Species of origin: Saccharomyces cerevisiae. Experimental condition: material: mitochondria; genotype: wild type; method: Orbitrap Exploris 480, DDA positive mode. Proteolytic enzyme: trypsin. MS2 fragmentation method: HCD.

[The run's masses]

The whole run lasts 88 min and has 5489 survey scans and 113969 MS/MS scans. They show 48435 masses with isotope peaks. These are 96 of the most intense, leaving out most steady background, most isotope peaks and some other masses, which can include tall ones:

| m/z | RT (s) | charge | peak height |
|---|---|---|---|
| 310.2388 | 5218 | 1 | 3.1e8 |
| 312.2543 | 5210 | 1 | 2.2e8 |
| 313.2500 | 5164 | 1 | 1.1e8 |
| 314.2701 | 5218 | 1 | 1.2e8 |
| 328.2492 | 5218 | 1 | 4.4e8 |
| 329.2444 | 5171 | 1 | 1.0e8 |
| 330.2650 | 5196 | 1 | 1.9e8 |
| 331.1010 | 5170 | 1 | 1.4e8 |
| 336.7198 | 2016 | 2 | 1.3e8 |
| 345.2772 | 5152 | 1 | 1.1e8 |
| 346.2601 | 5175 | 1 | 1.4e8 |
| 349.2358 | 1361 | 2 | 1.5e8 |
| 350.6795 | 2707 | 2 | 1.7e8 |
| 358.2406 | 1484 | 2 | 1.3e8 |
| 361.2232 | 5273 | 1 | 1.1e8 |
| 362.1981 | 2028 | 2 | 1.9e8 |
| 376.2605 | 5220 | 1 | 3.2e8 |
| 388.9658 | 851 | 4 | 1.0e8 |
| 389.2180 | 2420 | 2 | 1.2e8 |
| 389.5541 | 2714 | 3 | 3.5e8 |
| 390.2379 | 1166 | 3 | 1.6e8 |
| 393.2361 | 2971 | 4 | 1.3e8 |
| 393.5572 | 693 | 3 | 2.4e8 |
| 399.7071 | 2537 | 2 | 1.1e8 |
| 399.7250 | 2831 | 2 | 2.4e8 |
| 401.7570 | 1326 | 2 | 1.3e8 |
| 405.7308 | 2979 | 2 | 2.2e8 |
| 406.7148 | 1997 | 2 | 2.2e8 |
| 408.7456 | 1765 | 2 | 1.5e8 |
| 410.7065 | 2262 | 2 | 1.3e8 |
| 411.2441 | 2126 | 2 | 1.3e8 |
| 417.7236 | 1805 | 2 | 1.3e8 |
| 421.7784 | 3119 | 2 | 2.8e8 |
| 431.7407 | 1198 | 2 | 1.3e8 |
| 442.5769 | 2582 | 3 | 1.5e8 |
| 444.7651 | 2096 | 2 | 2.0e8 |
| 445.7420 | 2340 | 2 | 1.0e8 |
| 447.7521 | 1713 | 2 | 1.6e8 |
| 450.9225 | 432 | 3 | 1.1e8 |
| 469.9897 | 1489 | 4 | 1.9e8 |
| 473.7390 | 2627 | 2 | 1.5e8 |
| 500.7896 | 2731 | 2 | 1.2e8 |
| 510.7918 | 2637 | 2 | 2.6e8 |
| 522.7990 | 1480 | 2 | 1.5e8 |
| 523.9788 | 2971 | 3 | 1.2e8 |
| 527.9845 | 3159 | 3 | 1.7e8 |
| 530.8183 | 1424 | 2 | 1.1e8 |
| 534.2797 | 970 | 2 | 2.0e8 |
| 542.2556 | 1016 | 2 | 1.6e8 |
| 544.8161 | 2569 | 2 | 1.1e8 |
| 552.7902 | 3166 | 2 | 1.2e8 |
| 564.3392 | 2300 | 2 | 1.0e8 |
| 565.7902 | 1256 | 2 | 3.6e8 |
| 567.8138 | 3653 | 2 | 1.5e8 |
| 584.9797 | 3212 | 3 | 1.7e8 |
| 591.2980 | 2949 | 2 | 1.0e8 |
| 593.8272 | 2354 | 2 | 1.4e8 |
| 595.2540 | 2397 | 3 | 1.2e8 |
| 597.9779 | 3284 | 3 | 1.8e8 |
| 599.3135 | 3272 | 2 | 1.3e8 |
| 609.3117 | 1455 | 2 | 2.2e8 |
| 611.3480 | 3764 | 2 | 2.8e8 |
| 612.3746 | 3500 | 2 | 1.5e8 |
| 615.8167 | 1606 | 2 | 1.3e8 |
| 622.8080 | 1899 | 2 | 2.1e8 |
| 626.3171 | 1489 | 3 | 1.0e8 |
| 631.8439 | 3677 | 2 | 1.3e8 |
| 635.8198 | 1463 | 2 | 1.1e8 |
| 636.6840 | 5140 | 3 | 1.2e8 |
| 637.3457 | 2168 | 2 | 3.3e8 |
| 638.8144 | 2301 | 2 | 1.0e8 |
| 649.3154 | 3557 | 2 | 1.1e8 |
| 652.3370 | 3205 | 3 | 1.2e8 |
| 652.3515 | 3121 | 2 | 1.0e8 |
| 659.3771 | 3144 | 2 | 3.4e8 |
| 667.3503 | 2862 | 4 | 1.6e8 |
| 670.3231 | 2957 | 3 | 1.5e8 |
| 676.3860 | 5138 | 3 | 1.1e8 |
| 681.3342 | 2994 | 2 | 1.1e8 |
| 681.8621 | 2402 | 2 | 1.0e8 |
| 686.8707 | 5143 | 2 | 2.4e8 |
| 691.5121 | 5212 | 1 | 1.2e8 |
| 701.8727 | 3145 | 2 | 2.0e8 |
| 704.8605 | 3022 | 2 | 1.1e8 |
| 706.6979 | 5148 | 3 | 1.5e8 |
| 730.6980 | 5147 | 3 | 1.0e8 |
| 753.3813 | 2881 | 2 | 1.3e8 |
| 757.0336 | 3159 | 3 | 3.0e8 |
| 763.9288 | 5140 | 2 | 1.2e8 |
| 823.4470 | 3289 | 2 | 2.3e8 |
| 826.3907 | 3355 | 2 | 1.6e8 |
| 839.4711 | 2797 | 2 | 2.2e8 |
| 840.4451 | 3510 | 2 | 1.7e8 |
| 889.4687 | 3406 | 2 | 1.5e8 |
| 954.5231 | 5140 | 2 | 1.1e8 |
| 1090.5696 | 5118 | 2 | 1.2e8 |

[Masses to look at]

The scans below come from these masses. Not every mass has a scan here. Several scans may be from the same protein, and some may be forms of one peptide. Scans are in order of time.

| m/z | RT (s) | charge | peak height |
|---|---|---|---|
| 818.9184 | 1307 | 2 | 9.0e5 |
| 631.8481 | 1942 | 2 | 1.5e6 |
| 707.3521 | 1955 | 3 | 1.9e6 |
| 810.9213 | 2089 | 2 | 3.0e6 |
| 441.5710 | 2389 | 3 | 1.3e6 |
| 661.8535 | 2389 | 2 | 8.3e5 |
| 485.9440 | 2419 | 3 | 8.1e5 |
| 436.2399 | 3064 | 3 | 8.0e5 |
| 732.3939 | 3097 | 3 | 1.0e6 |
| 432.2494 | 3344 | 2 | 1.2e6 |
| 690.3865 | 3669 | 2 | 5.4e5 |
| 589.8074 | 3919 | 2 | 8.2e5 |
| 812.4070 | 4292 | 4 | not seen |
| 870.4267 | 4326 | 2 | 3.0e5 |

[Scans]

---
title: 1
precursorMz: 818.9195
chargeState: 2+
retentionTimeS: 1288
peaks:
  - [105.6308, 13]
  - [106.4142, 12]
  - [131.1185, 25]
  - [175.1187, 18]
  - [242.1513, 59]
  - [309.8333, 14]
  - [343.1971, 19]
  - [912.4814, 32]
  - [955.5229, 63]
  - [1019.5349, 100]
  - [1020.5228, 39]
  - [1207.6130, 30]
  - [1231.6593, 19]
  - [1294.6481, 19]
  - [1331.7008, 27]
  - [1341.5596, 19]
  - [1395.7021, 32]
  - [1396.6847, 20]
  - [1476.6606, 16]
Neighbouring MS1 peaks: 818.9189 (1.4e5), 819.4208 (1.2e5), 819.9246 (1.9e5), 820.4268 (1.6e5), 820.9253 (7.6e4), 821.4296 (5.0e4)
Proposed peptide: LQTSSTPTTAM(+15.99)EVVR (90%)
Source protein: Mitochondrial glycine transporter YMC1 (YMC1, P32331)
Ion assignments: y1 175.12 | y9 1019.53 | y11 1207.61 | y12 1294.65 | y13 1395.70 | b2 242.15 | b3 343.20 | y13-CH4SO 1331.70

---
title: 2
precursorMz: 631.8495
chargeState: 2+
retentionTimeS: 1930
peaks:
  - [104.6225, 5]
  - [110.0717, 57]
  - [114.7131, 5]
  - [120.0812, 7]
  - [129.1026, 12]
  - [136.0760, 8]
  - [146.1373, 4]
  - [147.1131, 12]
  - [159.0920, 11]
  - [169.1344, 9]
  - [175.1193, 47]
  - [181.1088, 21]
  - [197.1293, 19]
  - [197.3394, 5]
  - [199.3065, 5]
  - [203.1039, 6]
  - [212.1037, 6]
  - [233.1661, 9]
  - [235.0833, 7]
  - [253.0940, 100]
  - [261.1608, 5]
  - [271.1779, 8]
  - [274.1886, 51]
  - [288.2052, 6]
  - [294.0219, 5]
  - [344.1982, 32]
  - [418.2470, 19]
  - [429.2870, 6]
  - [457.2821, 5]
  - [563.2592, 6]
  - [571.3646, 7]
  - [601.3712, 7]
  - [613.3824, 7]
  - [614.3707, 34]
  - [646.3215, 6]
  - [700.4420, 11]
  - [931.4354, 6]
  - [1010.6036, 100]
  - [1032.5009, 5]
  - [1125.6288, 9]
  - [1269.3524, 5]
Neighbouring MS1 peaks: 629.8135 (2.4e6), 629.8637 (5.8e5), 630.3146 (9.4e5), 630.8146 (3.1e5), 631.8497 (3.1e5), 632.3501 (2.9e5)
Proposed peptide: HDPNVVLVDVR (99%)
Source protein: Thiosulfate:glutathione sulfurtransferase (RDL1, Q12305)
Ion assignments: y1 175.12 | y2 274.19 | y5 601.37 | y6 700.44 | y8++ 457.28 | y9 1010.60 | y10 1125.63 | b2 253.09 | b5 563.26 | b2-H2O 235.08 | PN internal 212.10 | immonium H 110.07

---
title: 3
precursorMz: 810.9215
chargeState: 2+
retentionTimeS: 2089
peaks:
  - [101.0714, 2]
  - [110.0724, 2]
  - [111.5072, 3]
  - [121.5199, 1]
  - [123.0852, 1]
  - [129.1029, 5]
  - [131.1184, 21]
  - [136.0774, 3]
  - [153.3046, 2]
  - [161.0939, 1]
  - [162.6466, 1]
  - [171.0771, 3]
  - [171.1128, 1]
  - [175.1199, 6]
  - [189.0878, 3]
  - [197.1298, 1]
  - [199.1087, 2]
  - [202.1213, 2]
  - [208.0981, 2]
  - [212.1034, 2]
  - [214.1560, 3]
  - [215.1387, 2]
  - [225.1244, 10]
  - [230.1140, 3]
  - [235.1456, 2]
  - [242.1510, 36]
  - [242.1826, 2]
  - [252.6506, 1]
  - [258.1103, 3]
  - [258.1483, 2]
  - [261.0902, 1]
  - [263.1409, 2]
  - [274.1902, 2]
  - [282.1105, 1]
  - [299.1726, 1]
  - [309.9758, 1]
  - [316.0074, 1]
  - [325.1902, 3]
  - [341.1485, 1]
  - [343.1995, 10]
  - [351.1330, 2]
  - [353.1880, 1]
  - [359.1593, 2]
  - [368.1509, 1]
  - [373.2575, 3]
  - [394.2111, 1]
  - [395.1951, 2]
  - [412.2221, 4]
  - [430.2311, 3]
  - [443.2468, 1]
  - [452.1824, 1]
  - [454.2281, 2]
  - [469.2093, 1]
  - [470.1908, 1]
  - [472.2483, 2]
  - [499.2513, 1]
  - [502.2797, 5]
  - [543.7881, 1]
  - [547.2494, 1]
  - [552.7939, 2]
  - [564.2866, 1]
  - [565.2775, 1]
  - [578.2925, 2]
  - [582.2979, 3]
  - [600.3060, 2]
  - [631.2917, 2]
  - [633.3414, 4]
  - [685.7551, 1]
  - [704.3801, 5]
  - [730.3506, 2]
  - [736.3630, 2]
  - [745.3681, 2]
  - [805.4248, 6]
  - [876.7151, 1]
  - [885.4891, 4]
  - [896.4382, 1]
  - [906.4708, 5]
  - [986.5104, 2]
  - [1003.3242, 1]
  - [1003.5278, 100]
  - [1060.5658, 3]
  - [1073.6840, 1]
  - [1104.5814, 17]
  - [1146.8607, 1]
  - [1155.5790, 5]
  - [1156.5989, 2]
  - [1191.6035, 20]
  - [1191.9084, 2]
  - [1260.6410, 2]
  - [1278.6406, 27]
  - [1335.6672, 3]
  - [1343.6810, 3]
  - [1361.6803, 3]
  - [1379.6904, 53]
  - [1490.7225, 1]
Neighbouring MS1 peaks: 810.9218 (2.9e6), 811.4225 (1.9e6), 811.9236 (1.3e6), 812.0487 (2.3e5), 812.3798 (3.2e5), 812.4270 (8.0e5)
Against scan 1, this peptide measures about 16.00 Da lighter. Shared peaks include that scan's b2, b3 and y1. Moved by the same mass: scan 1's y9 to 1003.53, y11 to 1191.60, y12 to 1278.64, y13 to 1379.69.
Proposed peptide: LQTSSTPTTAMEVVR (99%)
Source protein: Mitochondrial glycine transporter YMC1 (YMC1, P32331)
Ion assignments: y1 175.12 | y2 274.19 | y3 373.26 | y5 633.34 | y6 704.38 | y7 805.42 | y8 906.47 | y9 1003.53 | y10 1104.58 | y10++ 552.79 | y11 1191.60 | y12 1278.64 | y13 1379.69 | b2 242.15 | b3 343.20 | b4 430.23 | y7-H2O++ 394.21 | y9-NH3 986.51 | y10-H2O++ 543.79 | y12-H2O 1260.64 | y13-H2O 1361.68 | y14-NH3 1490.72 | y14-H2O++ 745.37 | b2-NH3 225.12 | b3-H2O 325.19 | b4-H2O 412.22 | b5-H2O 499.25 | b6-H2O 600.31 | a2 214.16 | TS-CO internal 161.09 | TS-H2O internal 171.08 | TP-CO internal 171.11 | TS internal 189.09 | TP internal 199.11 | QT-CO internal 202.12 | QT-H2O internal 212.10 | QT internal 230.11 | ME internal 261.09 | immonium Q 101.07

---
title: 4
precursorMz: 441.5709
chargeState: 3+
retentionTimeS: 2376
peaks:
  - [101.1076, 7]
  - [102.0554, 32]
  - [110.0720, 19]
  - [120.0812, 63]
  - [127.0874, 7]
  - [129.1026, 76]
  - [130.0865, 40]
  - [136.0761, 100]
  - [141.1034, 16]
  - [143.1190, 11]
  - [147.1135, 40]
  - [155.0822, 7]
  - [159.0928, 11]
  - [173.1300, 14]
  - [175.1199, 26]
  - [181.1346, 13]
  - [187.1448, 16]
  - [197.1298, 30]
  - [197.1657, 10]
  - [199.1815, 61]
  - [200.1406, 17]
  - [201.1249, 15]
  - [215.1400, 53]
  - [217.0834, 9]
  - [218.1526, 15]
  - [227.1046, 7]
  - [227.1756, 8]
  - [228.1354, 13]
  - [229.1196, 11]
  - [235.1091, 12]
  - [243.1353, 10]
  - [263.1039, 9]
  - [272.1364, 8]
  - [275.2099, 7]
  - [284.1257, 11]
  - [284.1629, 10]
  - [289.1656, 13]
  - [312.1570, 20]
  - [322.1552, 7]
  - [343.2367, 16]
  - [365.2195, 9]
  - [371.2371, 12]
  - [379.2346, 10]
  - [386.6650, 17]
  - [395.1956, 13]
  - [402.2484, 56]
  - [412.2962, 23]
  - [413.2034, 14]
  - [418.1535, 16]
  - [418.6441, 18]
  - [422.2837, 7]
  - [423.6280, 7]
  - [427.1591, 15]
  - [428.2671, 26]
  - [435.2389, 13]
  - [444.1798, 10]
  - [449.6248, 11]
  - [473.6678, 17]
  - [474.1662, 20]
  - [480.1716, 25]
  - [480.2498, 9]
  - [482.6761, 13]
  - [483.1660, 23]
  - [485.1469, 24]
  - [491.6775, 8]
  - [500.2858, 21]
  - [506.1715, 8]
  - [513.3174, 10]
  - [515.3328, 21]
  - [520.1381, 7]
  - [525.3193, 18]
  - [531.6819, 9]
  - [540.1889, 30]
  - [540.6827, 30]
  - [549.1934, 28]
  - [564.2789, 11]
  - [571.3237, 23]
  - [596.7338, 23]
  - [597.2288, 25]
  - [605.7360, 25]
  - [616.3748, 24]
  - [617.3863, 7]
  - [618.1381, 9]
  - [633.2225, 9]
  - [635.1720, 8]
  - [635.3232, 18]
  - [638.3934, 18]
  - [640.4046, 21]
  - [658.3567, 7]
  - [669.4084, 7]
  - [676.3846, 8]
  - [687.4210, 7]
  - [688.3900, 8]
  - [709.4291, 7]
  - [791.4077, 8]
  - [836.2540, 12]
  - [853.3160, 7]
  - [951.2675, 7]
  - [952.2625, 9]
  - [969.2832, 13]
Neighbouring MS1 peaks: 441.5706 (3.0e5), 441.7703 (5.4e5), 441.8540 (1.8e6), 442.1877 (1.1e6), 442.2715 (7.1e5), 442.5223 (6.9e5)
Proposed peptide: KWIPYAELM(+15.99)R (90%)
Source protein: 4-hydroxybenzoate polyprenyltransferase, mitochondrial (COQ2, P32378)
Ion assignments: y1 175.12 | y2 322.16 | y3 435.24 | y4 564.28 | y5 635.32 | b3 428.27 | b4 525.32 | b5 688.39 | y4-CH4SO 500.29 | y5-CH4SO 571.32 | a1 101.11 | immonium E 102.06 | immonium Y 136.08 | immonium W 159.09
Another precursor seems to contribute: KGILPEATIINR/3 at m/z 442.27, with y3 402.25 | b4 412.30 | y4 515.33 | y5 616.37 | b6 638.39 | y6 687.42 | b7 709.43

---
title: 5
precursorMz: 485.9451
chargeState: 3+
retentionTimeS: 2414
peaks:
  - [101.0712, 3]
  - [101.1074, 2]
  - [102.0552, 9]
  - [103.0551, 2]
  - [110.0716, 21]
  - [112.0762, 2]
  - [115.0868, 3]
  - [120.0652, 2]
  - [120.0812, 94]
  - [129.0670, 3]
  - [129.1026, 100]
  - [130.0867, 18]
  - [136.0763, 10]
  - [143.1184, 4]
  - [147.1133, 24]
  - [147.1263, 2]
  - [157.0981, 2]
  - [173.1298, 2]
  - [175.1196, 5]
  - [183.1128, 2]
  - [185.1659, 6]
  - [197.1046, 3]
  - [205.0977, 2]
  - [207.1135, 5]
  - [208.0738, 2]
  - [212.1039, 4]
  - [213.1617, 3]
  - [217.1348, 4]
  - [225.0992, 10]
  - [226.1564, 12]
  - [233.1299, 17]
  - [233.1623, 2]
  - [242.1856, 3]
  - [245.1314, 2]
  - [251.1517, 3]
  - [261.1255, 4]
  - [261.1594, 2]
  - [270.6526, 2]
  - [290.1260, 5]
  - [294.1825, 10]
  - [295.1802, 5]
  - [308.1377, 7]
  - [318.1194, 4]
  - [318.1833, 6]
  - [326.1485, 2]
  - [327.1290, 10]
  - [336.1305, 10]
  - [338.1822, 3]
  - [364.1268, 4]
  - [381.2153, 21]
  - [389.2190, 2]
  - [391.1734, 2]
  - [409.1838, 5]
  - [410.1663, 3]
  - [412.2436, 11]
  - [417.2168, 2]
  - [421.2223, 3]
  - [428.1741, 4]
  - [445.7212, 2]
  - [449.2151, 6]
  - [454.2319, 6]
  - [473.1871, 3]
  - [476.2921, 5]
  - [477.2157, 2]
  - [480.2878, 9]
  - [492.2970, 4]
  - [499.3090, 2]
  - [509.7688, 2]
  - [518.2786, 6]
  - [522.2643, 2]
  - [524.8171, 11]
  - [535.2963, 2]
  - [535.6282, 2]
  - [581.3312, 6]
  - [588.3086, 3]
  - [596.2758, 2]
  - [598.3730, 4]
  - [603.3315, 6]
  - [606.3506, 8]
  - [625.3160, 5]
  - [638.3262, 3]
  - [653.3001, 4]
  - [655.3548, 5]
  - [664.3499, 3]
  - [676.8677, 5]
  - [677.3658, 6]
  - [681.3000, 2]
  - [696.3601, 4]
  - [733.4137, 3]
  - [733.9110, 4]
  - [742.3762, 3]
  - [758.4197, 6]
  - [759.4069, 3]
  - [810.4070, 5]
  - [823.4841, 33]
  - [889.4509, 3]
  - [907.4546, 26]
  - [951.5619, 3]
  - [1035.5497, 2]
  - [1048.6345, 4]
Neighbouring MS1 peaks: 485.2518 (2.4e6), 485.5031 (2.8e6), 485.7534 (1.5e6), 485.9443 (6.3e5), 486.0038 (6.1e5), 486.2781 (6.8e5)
Proposed peptide: FPYPKPQVNLPR (98%)
Source protein: Mitochondrial inner membrane protease subunit 2 (IMP2, P46972)
Ion assignments: y1 175.12 | y5 598.37 | y7 823.48 | y7++ 412.24 | y8 951.56 | y8++ 476.29 | y9 1048.63 | y9++ 524.82 | y10++ 606.35 | b2 245.13 | y5-NH3 581.33 | b7-NH3++ 421.22 | a2 217.13 | YPK internal 389.22 | immonium Q 101.07 | immonium K 101.11 | immonium F 120.08 | immonium Y 136.08

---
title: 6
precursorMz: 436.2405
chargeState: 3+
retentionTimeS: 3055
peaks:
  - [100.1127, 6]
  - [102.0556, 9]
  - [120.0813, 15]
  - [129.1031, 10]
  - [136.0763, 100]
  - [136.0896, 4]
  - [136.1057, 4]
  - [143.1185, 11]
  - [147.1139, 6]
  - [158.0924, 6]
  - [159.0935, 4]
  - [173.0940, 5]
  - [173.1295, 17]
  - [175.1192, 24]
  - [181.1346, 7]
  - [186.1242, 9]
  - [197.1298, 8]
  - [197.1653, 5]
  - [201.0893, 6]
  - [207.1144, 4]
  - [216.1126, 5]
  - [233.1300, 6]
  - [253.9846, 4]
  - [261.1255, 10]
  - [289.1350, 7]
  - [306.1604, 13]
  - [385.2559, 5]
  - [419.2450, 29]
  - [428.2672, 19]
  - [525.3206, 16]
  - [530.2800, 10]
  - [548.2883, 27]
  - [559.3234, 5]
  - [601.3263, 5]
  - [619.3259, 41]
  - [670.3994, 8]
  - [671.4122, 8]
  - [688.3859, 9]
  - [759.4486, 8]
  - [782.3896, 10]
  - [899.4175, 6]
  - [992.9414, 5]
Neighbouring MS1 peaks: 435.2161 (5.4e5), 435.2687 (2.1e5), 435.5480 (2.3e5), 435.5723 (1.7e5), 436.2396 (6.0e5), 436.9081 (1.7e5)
Against scan 4, this peptide measures about 15.99 Da lighter. Recurring here: scan 4's b3, b4, b5 and y1. Shifted by that mass: that scan's y2 to 306.16, y3 to 419.25, y4 to 548.29, y5 to 619.33.
Proposed peptide: KWIPYAELMR (99%)
Source protein: 4-hydroxybenzoate polyprenyltransferase, mitochondrial (COQ2, P32378)
Ion assignments: y1 175.12 | y2 306.16 | y3 419.25 | y4 548.29 | y5 619.33 | y6 782.39 | b2++ 158.09 | b3 428.27 | b4 525.32 | b5 688.39 | y2-NH3 289.14 | y4-H2O 530.28 | AE-CO internal 173.09 | AE internal 201.09 | PY-CO internal 233.13 | PY internal 261.13 | immonium E 102.06 | immonium Y 136.08 | immonium W 159.09

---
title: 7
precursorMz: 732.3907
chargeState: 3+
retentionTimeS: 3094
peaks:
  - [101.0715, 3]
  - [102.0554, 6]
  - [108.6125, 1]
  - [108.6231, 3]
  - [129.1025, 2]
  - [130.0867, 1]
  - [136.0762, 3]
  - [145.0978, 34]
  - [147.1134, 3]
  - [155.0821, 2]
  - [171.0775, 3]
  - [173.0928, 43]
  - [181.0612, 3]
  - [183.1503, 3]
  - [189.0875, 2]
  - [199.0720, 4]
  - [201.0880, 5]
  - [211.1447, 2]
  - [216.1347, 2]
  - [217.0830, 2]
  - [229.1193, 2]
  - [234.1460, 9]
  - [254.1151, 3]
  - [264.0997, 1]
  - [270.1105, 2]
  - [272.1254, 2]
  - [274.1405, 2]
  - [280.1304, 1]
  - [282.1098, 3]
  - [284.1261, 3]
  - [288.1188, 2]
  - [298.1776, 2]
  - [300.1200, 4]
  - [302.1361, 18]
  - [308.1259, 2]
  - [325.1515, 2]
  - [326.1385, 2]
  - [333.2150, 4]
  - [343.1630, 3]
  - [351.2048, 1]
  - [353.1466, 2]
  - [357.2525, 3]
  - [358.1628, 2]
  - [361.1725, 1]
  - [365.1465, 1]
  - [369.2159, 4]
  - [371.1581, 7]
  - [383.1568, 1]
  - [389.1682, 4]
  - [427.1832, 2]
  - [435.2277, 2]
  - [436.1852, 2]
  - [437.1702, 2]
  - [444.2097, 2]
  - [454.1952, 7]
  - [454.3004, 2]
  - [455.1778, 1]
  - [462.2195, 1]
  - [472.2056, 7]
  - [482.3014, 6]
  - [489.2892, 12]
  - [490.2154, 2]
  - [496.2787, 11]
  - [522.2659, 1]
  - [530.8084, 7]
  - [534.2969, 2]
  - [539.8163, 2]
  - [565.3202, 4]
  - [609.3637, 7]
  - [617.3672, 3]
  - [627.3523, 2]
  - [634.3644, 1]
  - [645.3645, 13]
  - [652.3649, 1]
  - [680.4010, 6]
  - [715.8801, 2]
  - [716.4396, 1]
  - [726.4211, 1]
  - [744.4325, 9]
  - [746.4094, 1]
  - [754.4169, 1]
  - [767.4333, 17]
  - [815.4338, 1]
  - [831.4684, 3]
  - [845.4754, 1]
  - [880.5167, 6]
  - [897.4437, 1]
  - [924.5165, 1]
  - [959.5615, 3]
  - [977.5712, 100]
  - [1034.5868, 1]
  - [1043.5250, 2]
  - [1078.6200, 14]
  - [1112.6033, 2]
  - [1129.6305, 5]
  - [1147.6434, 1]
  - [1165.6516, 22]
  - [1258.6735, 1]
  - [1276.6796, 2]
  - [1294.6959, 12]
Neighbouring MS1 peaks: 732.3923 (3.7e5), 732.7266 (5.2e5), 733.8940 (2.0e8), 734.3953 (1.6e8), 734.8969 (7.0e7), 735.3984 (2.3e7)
Proposed peptide: QSTRPYPVNVEAVYYAPLK (35%)
Source protein: Small ribosomal subunit protein uS10m (RSM10, Q03201), if the peptide is right
Ion assignments: y1 147.11 | y3 357.25 | y6 754.42 | y8 924.52 | b9 1043.53 | b9++ 522.27 | y1-H2O 129.10 | y1-NH3 130.09 | b2-NH3 199.07 | b3-NH3 300.12 | a1 101.07 | immonium E 102.06 | immonium Y 136.08

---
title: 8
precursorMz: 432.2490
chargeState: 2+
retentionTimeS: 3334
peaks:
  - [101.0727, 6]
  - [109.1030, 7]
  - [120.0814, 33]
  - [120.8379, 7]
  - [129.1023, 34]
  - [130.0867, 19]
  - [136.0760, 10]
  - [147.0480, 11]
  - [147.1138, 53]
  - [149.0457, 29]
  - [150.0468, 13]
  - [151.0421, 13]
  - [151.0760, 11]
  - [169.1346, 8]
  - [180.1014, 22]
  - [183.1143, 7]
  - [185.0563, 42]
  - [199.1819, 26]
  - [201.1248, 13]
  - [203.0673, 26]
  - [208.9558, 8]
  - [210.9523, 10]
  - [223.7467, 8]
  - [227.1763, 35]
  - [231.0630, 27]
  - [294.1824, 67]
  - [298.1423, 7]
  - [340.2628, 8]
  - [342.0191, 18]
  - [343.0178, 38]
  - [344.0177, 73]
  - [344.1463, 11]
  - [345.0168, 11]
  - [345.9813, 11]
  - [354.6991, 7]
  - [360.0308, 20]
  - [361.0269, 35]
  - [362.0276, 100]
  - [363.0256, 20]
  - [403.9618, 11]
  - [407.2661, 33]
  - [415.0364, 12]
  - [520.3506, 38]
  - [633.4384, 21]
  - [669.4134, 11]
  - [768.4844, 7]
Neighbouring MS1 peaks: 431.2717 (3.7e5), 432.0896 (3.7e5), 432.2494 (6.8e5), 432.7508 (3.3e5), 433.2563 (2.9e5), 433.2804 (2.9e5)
Proposed peptide: DDIILFK (99%)
Source protein: Mitochondrial inner membrane protease subunit 2 (IMP2, P46972)
Ion assignments: y1 147.11 | y2 294.18 | y3 407.27 | y4 520.35 | y5 633.44 | b2 231.06 | b3 344.15 | y1-H2O 129.10 | y1-NH3 130.09 | a2 203.07 | IIL internal 340.26 | immonium F 120.08

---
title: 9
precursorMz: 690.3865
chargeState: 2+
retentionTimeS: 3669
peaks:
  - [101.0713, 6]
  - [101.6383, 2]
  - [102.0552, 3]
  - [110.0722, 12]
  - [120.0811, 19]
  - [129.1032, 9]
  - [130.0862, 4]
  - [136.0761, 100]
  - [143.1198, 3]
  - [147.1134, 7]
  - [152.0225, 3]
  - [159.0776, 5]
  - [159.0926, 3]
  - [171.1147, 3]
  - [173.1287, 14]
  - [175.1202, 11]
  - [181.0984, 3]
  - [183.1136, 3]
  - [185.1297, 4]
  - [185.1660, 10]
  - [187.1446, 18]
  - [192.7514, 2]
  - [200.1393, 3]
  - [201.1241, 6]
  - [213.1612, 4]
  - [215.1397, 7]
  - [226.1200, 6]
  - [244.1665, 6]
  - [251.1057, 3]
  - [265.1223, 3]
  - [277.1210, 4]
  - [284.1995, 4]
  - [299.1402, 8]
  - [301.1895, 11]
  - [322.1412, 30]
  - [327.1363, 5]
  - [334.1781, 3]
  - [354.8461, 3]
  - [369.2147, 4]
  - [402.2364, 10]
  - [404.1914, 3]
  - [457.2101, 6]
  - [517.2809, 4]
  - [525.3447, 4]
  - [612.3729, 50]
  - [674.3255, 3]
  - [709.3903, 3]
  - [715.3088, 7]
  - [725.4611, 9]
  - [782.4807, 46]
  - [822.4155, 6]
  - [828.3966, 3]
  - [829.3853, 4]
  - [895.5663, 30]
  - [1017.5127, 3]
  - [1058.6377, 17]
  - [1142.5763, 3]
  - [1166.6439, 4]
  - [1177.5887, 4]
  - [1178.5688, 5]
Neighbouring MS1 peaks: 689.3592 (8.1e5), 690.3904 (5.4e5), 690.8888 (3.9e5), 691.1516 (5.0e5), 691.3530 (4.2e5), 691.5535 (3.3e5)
Proposed peptide: TGYYLGIPLTGPK (99%)
Source protein: Small ribosomal subunit protein uS10m (RSM10, Q03201)
Ion assignments: y1 147.11 | y2 244.17 | y3 301.19 | y4 402.24 | y6 612.37 | y7 725.46 | y8 782.48 | y9 895.57 | y10 1058.64 | b2 159.08 | b3 322.14 | y1-H2O 129.10 | y1-NH3 130.09 | LG-CO internal 143.12 | LG internal 171.11 | LT-CO internal 187.14 | LT internal 215.14 | LGI internal 284.20 | YY-CO internal 299.14 | YY internal 327.14 | YLG internal 334.18 | PLTG internal 369.21 | immonium Y 136.08

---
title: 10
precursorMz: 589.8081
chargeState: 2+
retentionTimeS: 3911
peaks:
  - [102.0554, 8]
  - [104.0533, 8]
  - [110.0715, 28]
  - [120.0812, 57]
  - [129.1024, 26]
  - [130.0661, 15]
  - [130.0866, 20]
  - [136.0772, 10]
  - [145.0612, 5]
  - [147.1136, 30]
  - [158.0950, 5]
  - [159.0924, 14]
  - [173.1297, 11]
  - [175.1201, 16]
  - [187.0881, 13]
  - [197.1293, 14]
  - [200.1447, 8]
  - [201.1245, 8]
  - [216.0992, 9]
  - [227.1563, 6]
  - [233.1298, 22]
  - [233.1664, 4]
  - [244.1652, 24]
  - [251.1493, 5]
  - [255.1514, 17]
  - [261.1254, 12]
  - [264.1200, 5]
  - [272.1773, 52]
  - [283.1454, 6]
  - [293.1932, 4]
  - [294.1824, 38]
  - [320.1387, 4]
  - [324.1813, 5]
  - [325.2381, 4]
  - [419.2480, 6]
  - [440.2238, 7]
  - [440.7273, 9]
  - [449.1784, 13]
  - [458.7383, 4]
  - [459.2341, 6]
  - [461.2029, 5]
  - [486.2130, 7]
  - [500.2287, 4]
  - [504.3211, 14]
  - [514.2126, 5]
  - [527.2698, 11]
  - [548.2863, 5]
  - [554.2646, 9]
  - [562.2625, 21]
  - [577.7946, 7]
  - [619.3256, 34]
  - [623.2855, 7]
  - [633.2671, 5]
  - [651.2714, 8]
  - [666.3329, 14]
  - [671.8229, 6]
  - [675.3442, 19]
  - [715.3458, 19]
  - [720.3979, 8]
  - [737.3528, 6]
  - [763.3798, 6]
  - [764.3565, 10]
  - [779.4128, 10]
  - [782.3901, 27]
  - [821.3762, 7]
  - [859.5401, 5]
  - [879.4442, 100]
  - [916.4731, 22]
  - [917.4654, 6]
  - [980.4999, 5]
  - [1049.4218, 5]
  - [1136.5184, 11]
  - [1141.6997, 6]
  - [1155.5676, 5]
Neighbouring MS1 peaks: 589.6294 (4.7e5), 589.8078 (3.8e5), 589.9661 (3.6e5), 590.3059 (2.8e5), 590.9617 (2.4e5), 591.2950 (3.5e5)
Compared with scan 6, the neutral mass is about 128.10 Da lighter. Recurring here: that scan's y1, y3, y4, y5 and y6.
Proposed peptide: WIPYAELMR (99%)
Source protein: 4-hydroxybenzoate polyprenyltransferase, mitochondrial (COQ2, P32378)
Ion assignments: y1 175.12 | y3 419.25 | y4 548.29 | y5 619.33 | y6 782.39 | y7 879.44 | y7++ 440.22 | y1-NH3 158.10 | a2 272.18 | PYAE internal 461.20 | immonium E 102.06 | immonium M 104.05 | immonium Y 136.08 | immonium W 159.09

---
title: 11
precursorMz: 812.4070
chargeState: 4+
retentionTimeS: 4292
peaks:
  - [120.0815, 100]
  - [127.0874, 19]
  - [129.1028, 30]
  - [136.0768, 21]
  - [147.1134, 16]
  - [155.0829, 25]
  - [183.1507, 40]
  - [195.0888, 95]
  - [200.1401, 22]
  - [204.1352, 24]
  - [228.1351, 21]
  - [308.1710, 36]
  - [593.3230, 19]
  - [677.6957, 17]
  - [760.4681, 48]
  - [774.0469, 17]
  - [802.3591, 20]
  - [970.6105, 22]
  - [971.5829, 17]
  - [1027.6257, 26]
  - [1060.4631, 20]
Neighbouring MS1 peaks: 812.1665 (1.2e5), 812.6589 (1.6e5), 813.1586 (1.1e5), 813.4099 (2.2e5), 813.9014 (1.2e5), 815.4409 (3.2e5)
Proposed peptide: GHIWVEGDNYFHSIDSNTFGPISSGLVIGK (90%)
Source protein: Mitochondrial inner membrane protease subunit 2 (IMP2, P46972)
Ion assignments: y1 147.11 | y2 204.14 | y8 760.47 | y10 970.61 | y11 1027.63 | b2 195.09 | b3 308.17 | b5 593.32 | y1-H2O 129.10 | GP-CO internal 127.09 | GP internal 155.08 | immonium F 120.08 | immonium Y 136.08

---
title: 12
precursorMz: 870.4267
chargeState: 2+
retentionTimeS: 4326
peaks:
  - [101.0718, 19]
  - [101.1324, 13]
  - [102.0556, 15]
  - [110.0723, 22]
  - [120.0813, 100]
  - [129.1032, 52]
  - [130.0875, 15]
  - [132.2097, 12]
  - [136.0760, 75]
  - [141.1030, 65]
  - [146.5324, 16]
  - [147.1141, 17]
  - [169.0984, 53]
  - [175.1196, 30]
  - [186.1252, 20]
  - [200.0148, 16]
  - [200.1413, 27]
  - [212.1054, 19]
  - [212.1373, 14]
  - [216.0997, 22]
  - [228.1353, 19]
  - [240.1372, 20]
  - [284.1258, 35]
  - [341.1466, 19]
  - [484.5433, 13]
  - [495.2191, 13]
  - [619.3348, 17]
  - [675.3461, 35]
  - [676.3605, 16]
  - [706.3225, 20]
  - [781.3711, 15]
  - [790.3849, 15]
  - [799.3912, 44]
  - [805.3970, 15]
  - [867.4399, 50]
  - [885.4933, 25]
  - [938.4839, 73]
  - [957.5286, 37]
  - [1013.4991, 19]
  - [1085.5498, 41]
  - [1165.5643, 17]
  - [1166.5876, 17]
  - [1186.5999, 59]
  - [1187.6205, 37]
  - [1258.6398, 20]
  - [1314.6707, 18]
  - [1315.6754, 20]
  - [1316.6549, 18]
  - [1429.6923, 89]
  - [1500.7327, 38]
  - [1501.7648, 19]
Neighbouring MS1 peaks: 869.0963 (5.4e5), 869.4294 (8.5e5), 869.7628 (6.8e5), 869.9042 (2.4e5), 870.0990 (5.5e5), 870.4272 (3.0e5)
Proposed peptide: AAPAN(+0.98)GATFATFELAMR (98%)
Source protein: Mitochondrial glycine transporter YMC1 (YMC1, P32331)
Ion assignments: y1 175.12 | y5 619.33 | y7 867.44 | y8 938.48 | y9 1085.55 | y10 1186.60 | y12 1314.67 | y13 1429.69 | y14 1500.73 | y15++ 799.39 | b3 240.14 | y15-H2O++ 790.38 | a3 212.14 | AP-CO internal 141.10 | AP internal 169.10 | PAN(+0.98) internal 284.13 | PAN(+0.98)G internal 341.15 | immonium E 102.06 | immonium F 120.08 | y12 isotope 1315.68

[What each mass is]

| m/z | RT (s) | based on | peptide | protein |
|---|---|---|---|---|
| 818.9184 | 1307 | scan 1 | LQTSSTPTTAM(+15.99)EVVR | YMC1 |
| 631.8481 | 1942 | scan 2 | HDPNVVLVDVR | RDL1 |
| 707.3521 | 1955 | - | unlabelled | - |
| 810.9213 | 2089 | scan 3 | LQTSSTPTTAMEVVR | YMC1 |
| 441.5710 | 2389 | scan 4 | KWIPYAELM(+15.99)R | COQ2 |
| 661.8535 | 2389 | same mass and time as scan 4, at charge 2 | KWIPYAELM(+15.99)R | COQ2 |
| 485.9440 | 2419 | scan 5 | FPYPKPQVNLPR | IMP2 |
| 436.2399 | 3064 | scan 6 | KWIPYAELMR | COQ2 |
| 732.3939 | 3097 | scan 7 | QSTRPYPVNVEAVYYAPLK (only a guess) | RSM10, if the peptide is right |
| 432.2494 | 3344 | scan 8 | DDIILFK | IMP2 |
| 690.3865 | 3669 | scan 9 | TGYYLGIPLTGPK | RSM10 |
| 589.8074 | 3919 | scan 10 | WIPYAELMR | COQ2 |
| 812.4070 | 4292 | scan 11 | GHIWVEGDNYFHSIDSNTFGPISSGLVIGK | IMP2 |
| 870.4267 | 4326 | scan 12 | AAPAN(+0.98)GATFATFELAMR | YMC1 |

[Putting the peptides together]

- Scans 1, 3 and 12: 2 peptides of Mitochondrial glycine transporter YMC1 (YMC1, P32331). These scans cover residues 53-67 and 288-304 of its 307 residues.
- Scans 4, 6 and 10: 2 peptides of 4-hydroxybenzoate polyprenyltransferase, mitochondrial (COQ2, P32378). These scans cover residues 79-88 of its 372 residues.
- Scans 5, 8 and 11: 3 peptides of Mitochondrial inner membrane protease subunit 2 (IMP2, P46972). These scans cover residues 74-80 and 105-146 of its 177 residues.